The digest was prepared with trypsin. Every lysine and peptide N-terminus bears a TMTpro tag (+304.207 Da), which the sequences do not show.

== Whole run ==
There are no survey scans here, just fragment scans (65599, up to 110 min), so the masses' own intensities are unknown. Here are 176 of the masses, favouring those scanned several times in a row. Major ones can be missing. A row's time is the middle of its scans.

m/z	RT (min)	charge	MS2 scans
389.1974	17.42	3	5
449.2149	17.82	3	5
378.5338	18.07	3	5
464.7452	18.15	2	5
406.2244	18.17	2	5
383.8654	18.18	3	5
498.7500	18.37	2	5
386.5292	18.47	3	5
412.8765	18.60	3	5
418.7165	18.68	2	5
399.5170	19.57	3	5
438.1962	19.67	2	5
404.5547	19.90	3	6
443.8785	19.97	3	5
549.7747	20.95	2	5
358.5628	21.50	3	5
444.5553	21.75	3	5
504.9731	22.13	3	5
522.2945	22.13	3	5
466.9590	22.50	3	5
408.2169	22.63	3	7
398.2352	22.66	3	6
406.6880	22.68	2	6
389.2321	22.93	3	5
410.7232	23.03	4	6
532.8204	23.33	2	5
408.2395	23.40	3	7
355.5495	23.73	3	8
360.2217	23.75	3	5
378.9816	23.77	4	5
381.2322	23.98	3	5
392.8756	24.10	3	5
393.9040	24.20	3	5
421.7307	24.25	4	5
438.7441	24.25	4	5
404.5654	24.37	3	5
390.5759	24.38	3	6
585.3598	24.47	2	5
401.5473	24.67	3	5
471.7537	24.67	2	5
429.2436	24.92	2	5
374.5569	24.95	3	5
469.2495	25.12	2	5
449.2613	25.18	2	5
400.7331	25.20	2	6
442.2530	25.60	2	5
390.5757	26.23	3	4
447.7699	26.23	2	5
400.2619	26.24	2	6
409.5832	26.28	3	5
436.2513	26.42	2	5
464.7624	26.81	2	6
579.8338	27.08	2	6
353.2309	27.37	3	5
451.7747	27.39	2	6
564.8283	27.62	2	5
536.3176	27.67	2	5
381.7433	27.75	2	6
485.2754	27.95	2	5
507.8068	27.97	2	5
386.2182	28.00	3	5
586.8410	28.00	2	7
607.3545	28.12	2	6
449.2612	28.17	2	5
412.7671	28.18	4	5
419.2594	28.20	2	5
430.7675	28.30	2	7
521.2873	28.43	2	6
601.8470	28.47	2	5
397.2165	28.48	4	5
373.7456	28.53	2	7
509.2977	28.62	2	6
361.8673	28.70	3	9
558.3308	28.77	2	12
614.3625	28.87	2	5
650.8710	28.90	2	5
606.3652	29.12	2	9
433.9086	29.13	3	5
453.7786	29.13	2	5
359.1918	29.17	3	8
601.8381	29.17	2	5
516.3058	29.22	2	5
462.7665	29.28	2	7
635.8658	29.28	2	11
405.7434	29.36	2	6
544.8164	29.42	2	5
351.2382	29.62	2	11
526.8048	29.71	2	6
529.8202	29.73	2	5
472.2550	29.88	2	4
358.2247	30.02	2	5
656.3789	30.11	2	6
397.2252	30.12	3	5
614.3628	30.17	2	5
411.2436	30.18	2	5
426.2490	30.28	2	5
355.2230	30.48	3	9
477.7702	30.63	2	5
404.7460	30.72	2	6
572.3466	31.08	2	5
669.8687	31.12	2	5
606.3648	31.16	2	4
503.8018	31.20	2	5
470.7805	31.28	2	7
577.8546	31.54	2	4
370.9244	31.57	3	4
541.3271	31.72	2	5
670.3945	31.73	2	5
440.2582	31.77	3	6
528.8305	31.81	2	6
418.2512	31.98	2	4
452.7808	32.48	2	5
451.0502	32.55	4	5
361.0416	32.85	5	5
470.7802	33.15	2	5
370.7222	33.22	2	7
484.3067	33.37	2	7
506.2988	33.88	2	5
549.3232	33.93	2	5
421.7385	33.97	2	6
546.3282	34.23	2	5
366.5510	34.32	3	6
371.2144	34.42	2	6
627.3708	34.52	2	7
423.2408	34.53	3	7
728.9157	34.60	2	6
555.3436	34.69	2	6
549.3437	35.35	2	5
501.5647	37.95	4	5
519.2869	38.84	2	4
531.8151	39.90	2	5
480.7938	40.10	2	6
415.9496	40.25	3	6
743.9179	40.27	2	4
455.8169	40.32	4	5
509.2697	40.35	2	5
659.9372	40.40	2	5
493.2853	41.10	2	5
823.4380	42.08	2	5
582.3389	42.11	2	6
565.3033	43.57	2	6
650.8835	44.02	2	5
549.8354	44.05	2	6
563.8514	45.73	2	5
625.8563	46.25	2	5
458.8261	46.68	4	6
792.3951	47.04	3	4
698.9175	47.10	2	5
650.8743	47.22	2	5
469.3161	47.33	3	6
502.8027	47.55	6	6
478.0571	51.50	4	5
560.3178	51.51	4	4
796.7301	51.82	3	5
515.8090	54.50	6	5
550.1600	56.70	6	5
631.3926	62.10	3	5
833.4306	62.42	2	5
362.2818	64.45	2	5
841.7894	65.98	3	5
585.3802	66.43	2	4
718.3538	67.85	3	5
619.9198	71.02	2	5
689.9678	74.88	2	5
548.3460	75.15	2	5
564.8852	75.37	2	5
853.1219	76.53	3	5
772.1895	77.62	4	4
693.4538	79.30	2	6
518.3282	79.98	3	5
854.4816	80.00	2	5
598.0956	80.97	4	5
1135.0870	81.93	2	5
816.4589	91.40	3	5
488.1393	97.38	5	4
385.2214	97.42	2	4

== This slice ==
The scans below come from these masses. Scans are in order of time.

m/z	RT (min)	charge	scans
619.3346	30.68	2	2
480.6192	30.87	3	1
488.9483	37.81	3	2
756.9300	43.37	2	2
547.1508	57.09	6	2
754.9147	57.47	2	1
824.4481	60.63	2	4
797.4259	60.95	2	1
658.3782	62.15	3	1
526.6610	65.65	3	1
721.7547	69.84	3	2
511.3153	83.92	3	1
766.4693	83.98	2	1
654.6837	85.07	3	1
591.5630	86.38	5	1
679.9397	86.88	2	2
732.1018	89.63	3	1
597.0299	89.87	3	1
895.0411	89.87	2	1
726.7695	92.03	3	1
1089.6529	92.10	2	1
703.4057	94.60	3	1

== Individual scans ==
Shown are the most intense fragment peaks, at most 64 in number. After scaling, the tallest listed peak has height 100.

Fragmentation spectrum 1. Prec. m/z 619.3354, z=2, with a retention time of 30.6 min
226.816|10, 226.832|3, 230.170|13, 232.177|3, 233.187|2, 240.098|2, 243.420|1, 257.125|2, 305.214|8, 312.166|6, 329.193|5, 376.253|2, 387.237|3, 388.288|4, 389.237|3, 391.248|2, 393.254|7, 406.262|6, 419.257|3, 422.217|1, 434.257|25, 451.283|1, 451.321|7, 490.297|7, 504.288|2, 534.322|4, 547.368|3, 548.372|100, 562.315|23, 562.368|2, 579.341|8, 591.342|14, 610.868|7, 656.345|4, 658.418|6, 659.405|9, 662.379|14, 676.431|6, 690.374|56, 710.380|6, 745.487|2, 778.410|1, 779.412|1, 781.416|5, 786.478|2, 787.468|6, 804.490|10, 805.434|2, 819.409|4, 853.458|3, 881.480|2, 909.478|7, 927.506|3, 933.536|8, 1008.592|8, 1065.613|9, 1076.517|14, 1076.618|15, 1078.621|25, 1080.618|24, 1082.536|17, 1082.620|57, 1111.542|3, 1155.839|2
Best candidate: NYGAAQPGR (prob. 90%)
Marked peaks:
305.214	cleaved tag
312.166	y3-NH3
329.193	y3
419.257	b1
656.345	y7
710.380	b4
781.416	b5
819.409	y8
881.480	a6
909.478	b6

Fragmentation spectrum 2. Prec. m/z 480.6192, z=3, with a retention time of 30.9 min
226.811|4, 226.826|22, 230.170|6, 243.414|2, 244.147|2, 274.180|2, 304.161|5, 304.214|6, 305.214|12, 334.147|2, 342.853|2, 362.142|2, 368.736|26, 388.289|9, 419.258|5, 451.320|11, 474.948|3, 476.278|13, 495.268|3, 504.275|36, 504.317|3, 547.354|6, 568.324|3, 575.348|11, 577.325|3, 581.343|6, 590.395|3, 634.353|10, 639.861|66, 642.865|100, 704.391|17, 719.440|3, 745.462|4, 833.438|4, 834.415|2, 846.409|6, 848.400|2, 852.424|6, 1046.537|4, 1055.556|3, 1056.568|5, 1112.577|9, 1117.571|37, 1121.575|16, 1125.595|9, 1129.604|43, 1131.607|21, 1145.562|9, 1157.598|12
Best candidate: NGVEERK (prob. 99%)
Marked peaks:
304.214	y2++
305.214	cleaved tag
368.736	y3++
419.258	b1
451.320	y1
474.948	parent-NH3+++
476.278	b2
495.268	b6++
547.354	a3
575.348	b3
590.395	y2-NH3
704.391	b4
719.440	y3-NH3
833.438	b5

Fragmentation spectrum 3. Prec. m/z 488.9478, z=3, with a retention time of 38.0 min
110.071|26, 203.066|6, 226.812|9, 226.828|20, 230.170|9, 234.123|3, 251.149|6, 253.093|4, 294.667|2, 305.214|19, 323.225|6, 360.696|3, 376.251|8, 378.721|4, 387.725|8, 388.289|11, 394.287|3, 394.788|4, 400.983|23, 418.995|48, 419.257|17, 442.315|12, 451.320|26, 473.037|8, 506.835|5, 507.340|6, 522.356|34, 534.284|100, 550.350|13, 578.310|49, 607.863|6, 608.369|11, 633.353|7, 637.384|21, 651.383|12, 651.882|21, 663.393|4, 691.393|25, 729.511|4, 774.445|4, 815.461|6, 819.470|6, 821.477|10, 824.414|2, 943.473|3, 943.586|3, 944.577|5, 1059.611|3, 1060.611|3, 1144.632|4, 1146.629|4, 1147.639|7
Best candidate: ASDLHN(+0.98)AK (prob. 99%)
Marked peaks:
110.071	Imm-H
305.214	cleaved tag
376.251	b1
387.725	y4++
451.320	y1
522.356	y2
578.310	b3
637.384	y3
691.393	b4
774.445	y4
943.473	b6

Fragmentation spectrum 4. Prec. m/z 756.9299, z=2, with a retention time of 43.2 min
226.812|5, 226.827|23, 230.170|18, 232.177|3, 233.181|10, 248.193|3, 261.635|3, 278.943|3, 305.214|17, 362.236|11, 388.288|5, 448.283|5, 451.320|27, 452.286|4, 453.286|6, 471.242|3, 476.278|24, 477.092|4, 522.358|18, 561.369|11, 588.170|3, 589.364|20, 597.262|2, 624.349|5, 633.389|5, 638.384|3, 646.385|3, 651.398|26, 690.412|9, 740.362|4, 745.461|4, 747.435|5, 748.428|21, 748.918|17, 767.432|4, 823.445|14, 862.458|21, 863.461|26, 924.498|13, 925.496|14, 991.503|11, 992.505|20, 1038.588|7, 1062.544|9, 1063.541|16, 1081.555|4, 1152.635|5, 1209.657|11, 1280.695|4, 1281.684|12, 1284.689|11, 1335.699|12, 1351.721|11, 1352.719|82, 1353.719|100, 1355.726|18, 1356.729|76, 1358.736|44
Best candidate: GNLTGDEAK (prob. 99%)
Marked peaks:
305.214	cleaved tag
362.236	b1
448.283	a2
451.320	y1
476.278	b2
522.358	y2
561.369	a3
589.364	b3
633.389	y3-H2O
651.398	y3
690.412	b4
747.435	b5
823.445	y5
862.458	b6
924.498	y6
925.496	y6 13C
991.503	b7
1062.544	b8

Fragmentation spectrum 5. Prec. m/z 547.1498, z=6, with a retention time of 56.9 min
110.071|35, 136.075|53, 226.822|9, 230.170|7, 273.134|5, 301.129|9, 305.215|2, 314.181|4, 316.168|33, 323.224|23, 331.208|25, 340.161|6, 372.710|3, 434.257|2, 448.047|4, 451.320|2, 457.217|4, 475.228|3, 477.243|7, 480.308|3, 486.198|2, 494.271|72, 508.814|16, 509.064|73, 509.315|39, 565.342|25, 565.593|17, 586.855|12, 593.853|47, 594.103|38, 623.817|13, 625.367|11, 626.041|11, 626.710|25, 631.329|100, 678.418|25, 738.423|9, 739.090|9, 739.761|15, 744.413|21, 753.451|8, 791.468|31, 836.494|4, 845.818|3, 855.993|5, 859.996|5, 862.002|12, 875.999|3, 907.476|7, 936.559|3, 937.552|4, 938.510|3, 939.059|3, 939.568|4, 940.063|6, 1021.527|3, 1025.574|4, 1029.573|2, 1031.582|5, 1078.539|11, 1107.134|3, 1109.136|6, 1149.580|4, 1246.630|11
Best candidate: no peptide assigned

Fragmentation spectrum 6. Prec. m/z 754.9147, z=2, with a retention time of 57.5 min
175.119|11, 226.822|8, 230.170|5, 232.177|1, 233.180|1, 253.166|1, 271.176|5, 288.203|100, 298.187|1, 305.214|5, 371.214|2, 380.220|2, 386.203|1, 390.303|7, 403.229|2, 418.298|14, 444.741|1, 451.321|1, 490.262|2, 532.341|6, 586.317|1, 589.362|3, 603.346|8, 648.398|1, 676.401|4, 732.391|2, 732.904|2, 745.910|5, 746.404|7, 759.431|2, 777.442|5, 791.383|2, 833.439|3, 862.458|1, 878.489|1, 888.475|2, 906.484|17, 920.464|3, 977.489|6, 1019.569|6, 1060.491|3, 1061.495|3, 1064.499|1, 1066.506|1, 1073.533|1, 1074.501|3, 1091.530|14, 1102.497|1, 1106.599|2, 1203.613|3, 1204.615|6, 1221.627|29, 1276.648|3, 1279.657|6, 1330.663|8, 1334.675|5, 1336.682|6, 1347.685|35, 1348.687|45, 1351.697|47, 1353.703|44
Best candidate: LNGSTEISDLR (prob. 50%); INGSTEISDLR (prob. 50%)
Marked peaks, assuming the first:
175.119	y1
271.176	y2-NH3
288.203	y2
305.214	cleaved tag
386.203	y3-NH3
390.303	a1
403.229	y3
418.298	b1
490.262	y4
532.341	b2
586.317	y5-NH3
589.362	b3
603.346	y5
648.398	a4
676.401	b4
732.391	y6
745.910	parent-H2O++
746.404	parent-NH3++
759.431	b5-H2O
777.442	b5
833.439	y7
878.489	a6
888.475	b6-H2O
906.484	b6
920.464	y8
977.489	y9
1019.569	b7
1074.501	y10-NH3
1091.530	y10
1106.599	b8
1203.613	b9-H2O
1221.627	b9

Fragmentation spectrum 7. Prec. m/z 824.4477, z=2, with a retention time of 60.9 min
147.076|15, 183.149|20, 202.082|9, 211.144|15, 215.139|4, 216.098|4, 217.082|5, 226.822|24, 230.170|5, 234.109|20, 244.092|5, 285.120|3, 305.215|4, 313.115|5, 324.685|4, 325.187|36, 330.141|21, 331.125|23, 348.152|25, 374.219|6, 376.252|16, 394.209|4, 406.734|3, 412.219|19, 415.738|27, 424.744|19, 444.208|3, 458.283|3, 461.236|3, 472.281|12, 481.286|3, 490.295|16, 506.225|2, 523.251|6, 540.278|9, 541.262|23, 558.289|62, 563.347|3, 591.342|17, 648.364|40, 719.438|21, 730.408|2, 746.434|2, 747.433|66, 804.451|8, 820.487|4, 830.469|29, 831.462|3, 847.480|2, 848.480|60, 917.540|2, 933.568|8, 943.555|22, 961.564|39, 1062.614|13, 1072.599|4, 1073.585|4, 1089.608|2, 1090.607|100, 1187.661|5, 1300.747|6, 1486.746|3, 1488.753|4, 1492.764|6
Best candidate: ANTGVTLEPINSQ (prob. 99%)
Marked peaks:
147.076	y1
183.149	int(PI-CO)
202.082	int(NS)
211.144	int(PI)
215.139	int(TL)
216.098	y2-H2O
217.082	y2-NH3
234.109	y2
305.215	cleaved tag
325.187	int(PIN)
330.141	y3-H2O
331.125	y3-NH3
348.152	y3
376.252	b1
412.219	int(PINS)
444.208	y4-NH3
461.236	y4
472.281	b2-H2O
490.295	b2
540.278	y5-H2O
541.262	y5-NH3
558.289	y5
563.347	a3
591.342	b3
648.364	b4
719.438	a5
730.408	b5-NH3
747.433	b5
820.487	a6
830.469	b6-H2O
848.480	b6
933.568	a7
943.555	b7-H2O
961.564	b7
1062.614	a8
1072.599	b8-H2O
1073.585	b8-NH3
1090.607	b8
1187.661	b9
1300.747	b10

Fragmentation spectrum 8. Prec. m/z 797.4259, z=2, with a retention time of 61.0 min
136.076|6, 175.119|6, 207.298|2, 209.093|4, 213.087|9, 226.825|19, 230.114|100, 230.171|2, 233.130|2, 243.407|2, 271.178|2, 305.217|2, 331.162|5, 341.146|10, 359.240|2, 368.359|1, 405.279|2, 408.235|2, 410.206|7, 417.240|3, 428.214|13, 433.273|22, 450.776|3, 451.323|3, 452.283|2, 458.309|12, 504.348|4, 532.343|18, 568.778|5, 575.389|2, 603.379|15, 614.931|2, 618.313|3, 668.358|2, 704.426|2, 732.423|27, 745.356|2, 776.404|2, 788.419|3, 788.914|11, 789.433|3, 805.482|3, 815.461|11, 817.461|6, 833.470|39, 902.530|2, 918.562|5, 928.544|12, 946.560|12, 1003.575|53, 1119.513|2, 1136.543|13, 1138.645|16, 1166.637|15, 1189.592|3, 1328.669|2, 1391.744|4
Best candidate: QVAETIGYPTPN (prob. 99%)
Marked peaks:
136.076	Imm-Y
213.087	y2-NH3
230.114	y2
305.217	cleaved tag
331.162	y3
405.279	a1
410.206	y4-H2O
428.214	y4
433.273	b1
504.348	a2
532.343	b2
575.389	a3
603.379	b3
704.426	a4
732.423	b4
788.419	parent-H2O++
788.914	parent-NH3++
815.461	b5-H2O
833.470	b5
918.562	a6
928.544	b6-H2O
946.560	b6
1003.575	b7
1138.645	a8
1166.637	b8

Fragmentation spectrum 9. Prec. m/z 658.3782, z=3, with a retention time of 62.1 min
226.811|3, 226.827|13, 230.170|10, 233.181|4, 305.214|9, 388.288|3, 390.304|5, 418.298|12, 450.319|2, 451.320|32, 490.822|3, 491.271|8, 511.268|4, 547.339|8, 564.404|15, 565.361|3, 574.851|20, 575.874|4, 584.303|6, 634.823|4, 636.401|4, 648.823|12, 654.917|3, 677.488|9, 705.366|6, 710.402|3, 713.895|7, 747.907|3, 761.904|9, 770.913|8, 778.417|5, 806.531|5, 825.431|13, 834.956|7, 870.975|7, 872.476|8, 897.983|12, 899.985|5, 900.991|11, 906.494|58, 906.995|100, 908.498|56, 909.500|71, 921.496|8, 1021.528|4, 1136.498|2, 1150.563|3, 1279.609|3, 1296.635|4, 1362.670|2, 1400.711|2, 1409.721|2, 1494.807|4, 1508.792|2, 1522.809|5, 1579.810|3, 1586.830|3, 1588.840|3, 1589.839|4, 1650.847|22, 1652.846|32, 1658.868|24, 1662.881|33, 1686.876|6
Best candidate: IEYDRGEELIK (prob. 99%)
Marked peaks:
305.214	cleaved tag
390.304	a1
418.298	b1
451.320	y1
491.271	b5++
511.268	b6-NH3++
547.339	b2
564.404	y2
574.851	y7++
584.303	b7++
648.823	b8++
677.488	y3
705.366	b9++
710.402	b3
713.895	y9++
761.904	b10++
778.417	y10++
806.531	y4
825.431	b4
1021.528	b6-NH3
1150.563	b7-NH3
1279.609	b8-NH3
1296.635	b8
1409.721	b9
1494.807	a10
1522.809	b10

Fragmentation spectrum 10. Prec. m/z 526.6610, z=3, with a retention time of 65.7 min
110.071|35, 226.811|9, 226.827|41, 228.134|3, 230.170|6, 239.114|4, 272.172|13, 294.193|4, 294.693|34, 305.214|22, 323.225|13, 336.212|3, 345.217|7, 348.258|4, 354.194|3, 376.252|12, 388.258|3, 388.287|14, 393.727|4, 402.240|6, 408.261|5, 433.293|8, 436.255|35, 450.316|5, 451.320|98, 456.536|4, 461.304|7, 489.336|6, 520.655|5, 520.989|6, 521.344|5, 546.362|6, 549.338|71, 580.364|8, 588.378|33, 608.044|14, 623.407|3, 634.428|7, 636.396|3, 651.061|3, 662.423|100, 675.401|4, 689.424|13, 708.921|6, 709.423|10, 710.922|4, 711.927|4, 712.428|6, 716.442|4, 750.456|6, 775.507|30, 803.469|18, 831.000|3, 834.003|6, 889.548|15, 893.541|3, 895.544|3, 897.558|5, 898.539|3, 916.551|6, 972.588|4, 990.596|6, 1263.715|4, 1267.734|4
Best candidate: MLLINTHK (prob. 75%); MLLLNTHK (prob. 25%)
Marked peaks, assuming the first:
110.071	Imm-H
228.134	int(IN)
239.114	int(TH)
294.693	y2++
305.214	cleaved tag
336.212	y3-H2O++
345.217	y3++
393.727	y4-NH3++
402.240	y4++
408.261	a1
436.255	b1
451.320	y1
520.655	parent-H2O+++
520.989	parent-NH3+++
521.344	a2
549.338	b2
588.378	y2
634.428	a3
662.423	b3
689.424	y3
775.507	b4
803.469	y4
889.548	b5
898.539	y5-H2O
916.551	y5
972.588	b6-H2O
990.596	b6

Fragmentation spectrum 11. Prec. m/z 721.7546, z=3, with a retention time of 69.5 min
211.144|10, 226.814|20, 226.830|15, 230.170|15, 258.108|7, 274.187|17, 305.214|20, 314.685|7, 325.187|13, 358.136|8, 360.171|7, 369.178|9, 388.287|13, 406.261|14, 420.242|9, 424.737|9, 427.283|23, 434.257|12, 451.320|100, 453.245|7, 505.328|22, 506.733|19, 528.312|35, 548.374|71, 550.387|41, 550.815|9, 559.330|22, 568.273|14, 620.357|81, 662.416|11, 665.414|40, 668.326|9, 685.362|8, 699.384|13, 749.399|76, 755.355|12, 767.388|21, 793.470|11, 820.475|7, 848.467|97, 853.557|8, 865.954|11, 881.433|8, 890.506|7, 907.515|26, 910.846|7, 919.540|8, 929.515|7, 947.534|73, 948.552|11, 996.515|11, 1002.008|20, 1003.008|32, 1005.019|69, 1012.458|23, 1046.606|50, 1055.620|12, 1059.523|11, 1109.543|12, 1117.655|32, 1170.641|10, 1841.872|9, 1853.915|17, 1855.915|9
Best candidate: TVN(+0.98)EVVVPINQDVK (prob. 99%)
Marked peaks:
211.144	int(PI)
305.214	cleaved tag
325.187	int(PIN)
358.136	int(NQD)
406.261	b1
451.320	y1
453.245	int(PINQ)
505.328	b2
550.387	y2
550.815	y7-NH3++
559.330	y7++
568.273	int(PINQD)
620.357	b3
665.414	y3
749.399	b4
793.470	y4
820.475	a5
848.467	b5
907.515	y5
919.540	a6
947.534	b6
1046.606	b7
1117.655	y7

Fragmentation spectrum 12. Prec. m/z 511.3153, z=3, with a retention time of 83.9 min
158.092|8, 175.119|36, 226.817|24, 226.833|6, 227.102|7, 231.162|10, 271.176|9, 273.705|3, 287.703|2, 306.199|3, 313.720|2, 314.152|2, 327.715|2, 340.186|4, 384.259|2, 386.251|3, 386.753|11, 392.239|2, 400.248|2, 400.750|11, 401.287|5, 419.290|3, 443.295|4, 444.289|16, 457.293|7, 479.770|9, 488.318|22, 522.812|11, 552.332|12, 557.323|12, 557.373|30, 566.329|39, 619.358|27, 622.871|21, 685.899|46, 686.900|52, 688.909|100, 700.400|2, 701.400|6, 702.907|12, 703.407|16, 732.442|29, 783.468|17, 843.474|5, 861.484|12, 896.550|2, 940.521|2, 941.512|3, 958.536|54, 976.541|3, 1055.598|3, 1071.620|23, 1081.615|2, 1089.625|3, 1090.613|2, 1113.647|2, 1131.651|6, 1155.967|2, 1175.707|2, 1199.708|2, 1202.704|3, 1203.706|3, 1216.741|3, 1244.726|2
Best candidate: RLPELMSLLR (prob. 99%)
Marked peaks:
158.092	y1-NH3
175.119	y1
227.102	int(PE)
231.162	b1++
271.176	y2-NH3
287.703	b2++
327.715	b3-NH3++
340.186	int(LPE)
384.259	y3-NH3
392.239	b4-NH3++
400.750	b4++
401.287	y3
457.293	b5++
479.770	y8++
488.318	y4
522.812	b6++
557.323	b7-H2O++
557.373	b2-NH3
566.329	b7++
619.358	y5
622.871	b8++
732.442	y6
783.468	b4-NH3
843.474	y7-H2O
861.484	y7
896.550	b5-NH3
940.521	y8-H2O
941.512	y8-NH3
958.536	y8
1071.620	y9
1113.647	b7-H2O
1131.651	b7
1216.741	a8
1244.726	b8

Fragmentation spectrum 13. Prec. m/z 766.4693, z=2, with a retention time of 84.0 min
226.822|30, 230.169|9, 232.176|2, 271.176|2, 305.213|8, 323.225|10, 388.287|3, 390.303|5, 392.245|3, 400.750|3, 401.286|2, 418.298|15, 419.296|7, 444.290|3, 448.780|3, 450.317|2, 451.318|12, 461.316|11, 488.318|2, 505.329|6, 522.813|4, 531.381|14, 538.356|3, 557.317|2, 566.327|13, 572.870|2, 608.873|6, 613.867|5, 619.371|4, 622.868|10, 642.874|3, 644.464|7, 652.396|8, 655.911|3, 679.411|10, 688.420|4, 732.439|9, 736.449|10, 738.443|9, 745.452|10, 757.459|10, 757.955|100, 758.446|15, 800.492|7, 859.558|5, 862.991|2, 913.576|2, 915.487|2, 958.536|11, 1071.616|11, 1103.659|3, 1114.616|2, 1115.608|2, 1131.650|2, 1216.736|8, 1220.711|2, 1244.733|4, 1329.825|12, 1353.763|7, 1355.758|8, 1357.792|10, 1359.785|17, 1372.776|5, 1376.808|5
Same neutral mass as scan 12, at another charge and at about the same time. The peaks in common include that scan's b7++, b8, b8++, y3, y4, y6, y8 and y9.
Best candidate: RLPELMSLLR (prob. 99%)
Marked peaks:
271.176	y2-NH3
305.213	cleaved tag
401.286	y3
448.780	b5-NH3++
461.316	b1
488.318	y4
522.813	b6++
557.317	b7-H2O++
566.327	b7++
613.867	b8-H2O++
622.868	b8++
679.411	b9++
732.439	y6
757.459	parent-H2O++
757.955	parent-NH3++
800.492	b4
913.576	b5
958.536	y8
1071.616	y9
1103.659	a7
1114.616	b7-NH3
1131.650	b7
1216.736	a8
1244.733	b8

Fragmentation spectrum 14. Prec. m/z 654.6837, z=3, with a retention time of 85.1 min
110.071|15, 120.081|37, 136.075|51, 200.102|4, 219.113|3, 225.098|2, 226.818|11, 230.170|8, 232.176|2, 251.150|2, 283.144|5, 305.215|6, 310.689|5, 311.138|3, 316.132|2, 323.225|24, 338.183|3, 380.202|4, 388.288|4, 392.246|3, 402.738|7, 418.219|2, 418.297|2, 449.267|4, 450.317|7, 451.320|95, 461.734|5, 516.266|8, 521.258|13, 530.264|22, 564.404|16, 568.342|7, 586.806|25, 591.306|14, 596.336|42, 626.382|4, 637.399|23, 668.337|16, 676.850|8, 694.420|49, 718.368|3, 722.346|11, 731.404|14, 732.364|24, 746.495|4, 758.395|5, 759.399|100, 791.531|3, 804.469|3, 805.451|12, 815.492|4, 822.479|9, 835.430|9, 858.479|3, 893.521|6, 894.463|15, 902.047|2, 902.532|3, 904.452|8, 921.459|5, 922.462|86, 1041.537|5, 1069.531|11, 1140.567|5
Best candidate: SGFYYFAQGWK (prob. 99%)
Marked peaks:
120.081	Imm-F
136.075	Imm-Y
200.102	int(AQ)
219.113	int(FA)
283.144	int(FY-CO)
305.215	cleaved tag
310.689	y2-NH3++
311.138	int(FY)
392.246	b1
449.267	b2
451.320	y1
568.342	a3
596.336	b3
637.399	y2
694.420	y3
731.404	a4
759.399	b4
804.469	y4-H2O
805.451	y4-NH3
822.479	y4
893.521	y5
894.463	a5
904.452	b5-H2O
922.462	b5
1041.537	a6
1069.531	b6
1140.567	b7

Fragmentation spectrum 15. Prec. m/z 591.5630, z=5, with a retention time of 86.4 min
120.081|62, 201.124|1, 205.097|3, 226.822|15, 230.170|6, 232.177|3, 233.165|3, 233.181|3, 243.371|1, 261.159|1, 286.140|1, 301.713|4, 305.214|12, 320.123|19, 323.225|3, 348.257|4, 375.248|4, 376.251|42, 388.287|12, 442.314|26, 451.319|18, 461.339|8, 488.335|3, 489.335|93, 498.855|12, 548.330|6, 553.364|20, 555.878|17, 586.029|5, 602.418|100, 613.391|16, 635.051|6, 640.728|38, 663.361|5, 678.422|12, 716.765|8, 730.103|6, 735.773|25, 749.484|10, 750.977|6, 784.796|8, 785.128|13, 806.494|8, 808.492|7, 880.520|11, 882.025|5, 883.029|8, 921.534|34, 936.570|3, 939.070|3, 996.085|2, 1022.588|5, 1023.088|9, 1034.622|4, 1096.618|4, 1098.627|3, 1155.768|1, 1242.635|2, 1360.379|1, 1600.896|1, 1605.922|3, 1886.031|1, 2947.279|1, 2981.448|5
Best candidate: AILFGDLFDKDNLKK (prob. 99%)
Marked peaks:
120.081	Imm-F
205.097	int(FG)
233.165	int(LF-CO)
261.159	int(LF)
286.140	int(GDL)
305.214	cleaved tag
320.123	int(FGD)
348.257	a1
376.251	b1
442.314	y2++
451.319	y1
461.339	a2
489.335	b2
498.855	y3++
553.364	y6+++
555.878	y4++
602.418	b3
613.391	y5++
640.728	y8+++
663.361	int(DKD)
678.422	y9+++
716.765	y10+++
735.773	y11+++
749.484	b4
784.796	y12+++
785.128	y12+++ 13C
808.492	int(LFDK)
921.534	b6
1034.622	b7

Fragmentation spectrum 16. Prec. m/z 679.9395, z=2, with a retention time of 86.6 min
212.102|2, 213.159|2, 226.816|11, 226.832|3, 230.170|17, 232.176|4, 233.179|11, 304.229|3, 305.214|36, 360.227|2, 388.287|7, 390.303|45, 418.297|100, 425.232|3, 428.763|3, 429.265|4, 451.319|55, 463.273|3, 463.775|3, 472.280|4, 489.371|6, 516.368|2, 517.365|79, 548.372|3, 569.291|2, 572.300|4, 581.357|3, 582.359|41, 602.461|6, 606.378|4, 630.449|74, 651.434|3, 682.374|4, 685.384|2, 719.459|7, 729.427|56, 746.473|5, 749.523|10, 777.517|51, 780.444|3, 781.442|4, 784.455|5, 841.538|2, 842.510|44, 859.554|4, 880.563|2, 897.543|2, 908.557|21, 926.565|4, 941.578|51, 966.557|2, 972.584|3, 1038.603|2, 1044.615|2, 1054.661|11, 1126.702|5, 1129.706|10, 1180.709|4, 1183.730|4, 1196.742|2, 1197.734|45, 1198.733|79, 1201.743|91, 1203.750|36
Best candidate: unidentified

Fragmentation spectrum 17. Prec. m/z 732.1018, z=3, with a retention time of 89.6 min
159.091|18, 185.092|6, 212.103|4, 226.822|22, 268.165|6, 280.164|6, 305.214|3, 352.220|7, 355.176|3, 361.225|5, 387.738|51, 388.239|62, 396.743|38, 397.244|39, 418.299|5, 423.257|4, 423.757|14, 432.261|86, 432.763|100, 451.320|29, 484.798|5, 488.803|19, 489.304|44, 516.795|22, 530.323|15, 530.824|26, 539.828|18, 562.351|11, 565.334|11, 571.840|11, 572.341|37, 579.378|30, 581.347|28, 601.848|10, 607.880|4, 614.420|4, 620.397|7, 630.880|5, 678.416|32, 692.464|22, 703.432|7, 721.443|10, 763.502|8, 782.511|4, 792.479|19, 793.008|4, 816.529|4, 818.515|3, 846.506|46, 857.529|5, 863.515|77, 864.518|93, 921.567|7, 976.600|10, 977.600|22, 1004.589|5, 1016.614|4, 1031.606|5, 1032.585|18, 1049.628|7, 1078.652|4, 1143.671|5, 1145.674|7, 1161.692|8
Best candidate: LM(+15.99)LPAWLGAGTALQK (prob. 99%)
Marked peaks:
159.091	Imm-W
305.214	cleaved tag
355.176	int(PAW)
418.299	b1
451.320	y1
562.351	y2-NH3
565.334	b2
579.378	y2
614.420	b3-CH4SO
678.416	b3
692.464	y3
763.502	y4
782.511	b5-CH4SO
818.515	a5
846.506	b5
921.567	y6
1004.589	a6
1031.606	y8-H2O
1032.585	b6
1049.628	y8
1145.674	b7

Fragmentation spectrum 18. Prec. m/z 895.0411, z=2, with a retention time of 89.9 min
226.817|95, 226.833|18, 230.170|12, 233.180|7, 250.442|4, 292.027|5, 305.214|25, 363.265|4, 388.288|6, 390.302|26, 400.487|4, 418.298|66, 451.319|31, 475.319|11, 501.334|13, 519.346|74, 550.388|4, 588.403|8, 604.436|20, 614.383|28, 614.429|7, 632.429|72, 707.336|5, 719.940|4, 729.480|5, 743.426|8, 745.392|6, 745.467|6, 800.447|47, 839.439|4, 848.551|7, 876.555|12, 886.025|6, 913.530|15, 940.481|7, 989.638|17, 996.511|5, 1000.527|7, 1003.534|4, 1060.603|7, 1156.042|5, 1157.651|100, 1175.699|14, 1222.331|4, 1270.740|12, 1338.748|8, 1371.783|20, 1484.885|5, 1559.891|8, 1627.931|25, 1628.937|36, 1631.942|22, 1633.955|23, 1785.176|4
Best candidate: ITLPFLGEYK (prob. 99%)
Marked peaks:
305.214	cleaved tag
390.302	a1
418.298	b1
451.319	y1
501.334	b2-H2O
519.346	b2
604.436	a3
614.383	y2
632.429	b3
707.336	int(PFLGEY)
729.480	b4
743.426	y3
800.447	y4
848.551	a5
876.555	b5
913.530	y5
989.638	b6
1060.603	y6
1157.651	y7
1175.699	b8
1270.740	y8
1371.783	y9

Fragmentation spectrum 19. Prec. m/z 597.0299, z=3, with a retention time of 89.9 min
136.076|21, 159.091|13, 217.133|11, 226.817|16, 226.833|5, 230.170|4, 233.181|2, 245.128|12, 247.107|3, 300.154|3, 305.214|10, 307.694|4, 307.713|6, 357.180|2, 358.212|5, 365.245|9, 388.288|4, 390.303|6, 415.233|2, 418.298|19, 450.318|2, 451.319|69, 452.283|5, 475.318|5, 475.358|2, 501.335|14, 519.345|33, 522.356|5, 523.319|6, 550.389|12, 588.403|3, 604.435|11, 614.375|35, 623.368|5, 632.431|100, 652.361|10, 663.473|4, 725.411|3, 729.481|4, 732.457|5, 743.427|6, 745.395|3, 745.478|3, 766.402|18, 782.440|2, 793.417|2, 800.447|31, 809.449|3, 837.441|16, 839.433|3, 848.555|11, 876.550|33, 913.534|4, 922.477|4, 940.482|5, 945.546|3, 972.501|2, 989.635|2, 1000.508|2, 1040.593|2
The same neutral mass as scan 18, in a different charge state and at about the same time. Recurring here: that scan's b3, b4, b5, b6, y1, y3, y4 and y5.
Best candidate: ITLPFLGEYK (prob. 99%)
Marked peaks:
136.076	Imm-Y
217.133	int(PF-CO)
245.128	int(PF)
300.154	int(LGE)
305.214	cleaved tag
307.694	y2++
358.212	int(LPF)
390.303	a1
415.233	int(PFLG)
418.298	b1
451.319	y1
501.335	b2-H2O
519.345	b2
604.435	a3
632.431	b3
725.411	y3-H2O
729.481	b4
743.427	y3
782.440	y4-H2O
800.447	y4
848.555	a5
876.550	b5
913.534	y5
989.635	b6

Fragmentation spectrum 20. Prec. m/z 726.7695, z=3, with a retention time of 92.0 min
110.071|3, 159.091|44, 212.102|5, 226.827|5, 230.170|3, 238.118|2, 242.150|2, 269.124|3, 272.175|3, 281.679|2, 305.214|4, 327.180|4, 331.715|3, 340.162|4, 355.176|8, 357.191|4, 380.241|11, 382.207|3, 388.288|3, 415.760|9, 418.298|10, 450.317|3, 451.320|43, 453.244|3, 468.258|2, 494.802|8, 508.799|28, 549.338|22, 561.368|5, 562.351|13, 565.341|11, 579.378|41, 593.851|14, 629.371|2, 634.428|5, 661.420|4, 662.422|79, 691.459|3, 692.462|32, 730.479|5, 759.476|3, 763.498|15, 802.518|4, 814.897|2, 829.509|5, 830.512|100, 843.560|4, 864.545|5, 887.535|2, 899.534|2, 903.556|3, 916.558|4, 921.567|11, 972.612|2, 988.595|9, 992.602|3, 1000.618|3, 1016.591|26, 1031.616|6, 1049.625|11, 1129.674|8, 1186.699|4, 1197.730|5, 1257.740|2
Compared with scan 17, the neutral mass is about 16.00 Da lighter. The peaks in common include that scan's b1, y1, y2, y3, y4, y6 and y8. Shifted by that mass: that scan's b2 to 549.338, b3 to 662.422, b5 to 830.512, b6 to 1016.591, b7 to 1129.674.
Best candidate: LMLPAWLGAGTALQK (prob. 99%)
Marked peaks:
159.091	Imm-W
242.150	int(LQ)
281.679	y2-NH3++
305.214	cleaved tag
355.176	int(PAW)
357.191	int(WLG)
418.298	b1
451.320	y1
468.258	int(LPAW)
549.338	b2
561.368	y2-H2O
562.351	y2-NH3
579.378	y2
634.428	a3
662.422	b3
692.462	y3
759.476	b4
763.498	y4
802.518	a5
830.512	b5
864.545	y5
903.556	y6-H2O
921.567	y6
988.595	a6
992.602	y7
1016.591	b6
1031.616	y8-H2O
1049.625	y8
1129.674	b7
1186.699	b8
1257.740	b9

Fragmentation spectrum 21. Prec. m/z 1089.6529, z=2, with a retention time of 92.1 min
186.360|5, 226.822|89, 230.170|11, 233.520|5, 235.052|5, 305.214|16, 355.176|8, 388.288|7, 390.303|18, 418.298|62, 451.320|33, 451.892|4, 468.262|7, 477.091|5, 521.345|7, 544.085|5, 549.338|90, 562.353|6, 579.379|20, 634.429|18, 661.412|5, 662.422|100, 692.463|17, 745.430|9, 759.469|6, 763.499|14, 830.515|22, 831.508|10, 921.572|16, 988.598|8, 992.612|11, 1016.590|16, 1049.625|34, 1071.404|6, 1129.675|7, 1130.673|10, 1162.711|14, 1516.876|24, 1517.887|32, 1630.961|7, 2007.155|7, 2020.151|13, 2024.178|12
Same neutral mass as scan 20, at another charge and at about the same time. Recurring here: that scan's b7, y1, y2, y3, y4, y6, y7 and y8.
Best candidate: LMLPAWLGAGTALQK (prob. 99%)
Marked peaks:
305.214	cleaved tag
355.176	int(PAW)
390.303	a1
418.298	b1
451.320	y1
468.262	int(LPAW)
521.345	a2
549.338	b2
562.353	y2-NH3
579.379	y2
634.429	a3
662.422	b3
692.463	y3
759.469	b4
763.499	y4
830.515	b5
921.572	y6
988.598	a6
992.612	y7
1016.590	b6
1049.625	y8
1129.675	b7
1130.673	b7 13C
1162.711	y9
1516.876	y12
1517.887	y12 13C

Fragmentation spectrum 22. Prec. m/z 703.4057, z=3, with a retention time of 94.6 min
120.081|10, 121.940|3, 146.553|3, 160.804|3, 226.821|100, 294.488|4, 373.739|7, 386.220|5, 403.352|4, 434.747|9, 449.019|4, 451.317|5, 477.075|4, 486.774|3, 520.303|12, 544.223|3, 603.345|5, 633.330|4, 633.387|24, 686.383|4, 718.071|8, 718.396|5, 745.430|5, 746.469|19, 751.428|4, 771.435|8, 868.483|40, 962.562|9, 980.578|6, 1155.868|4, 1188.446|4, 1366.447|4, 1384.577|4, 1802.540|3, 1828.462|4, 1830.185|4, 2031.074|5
Best candidate: NTLLFSFLPPASVLER (prob. 90%)
Marked peaks:
120.081	Imm-F
386.220	y7++
434.747	y8++
520.303	b2
603.345	y5
633.387	b3
746.469	b4
771.435	y7
868.483	y8
962.562	b6-H2O
980.578	b6

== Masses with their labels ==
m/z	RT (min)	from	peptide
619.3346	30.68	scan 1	NYGAAQPGR
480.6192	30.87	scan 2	NGVEERK
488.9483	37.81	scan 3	ASDLHN(+0.98)AK
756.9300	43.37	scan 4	GNLTGDEAK
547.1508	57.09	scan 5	unknown
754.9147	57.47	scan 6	LNGSTEISDLR (I or L uncertain)
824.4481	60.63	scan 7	ANTGVTLEPINSQ
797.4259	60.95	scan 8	QVAETIGYPTPN
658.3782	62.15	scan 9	IEYDRGEELIK
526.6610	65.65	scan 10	MLLINTHK (I or L uncertain)
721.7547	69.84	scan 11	TVN(+0.98)EVVVPINQDVK
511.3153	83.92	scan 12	RLPELMSLLR
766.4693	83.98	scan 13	RLPELMSLLR
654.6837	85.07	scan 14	SGFYYFAQGWK
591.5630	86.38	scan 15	AILFGDLFDKDNLKK
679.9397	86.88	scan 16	unknown
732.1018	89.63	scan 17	LM(+15.99)LPAWLGAGTALQK
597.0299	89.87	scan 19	ITLPFLGEYK
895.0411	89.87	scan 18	ITLPFLGEYK
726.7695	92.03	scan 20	LMLPAWLGAGTALQK
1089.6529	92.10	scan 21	LMLPAWLGAGTALQK
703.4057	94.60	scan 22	NTLLFSFLPPASVLER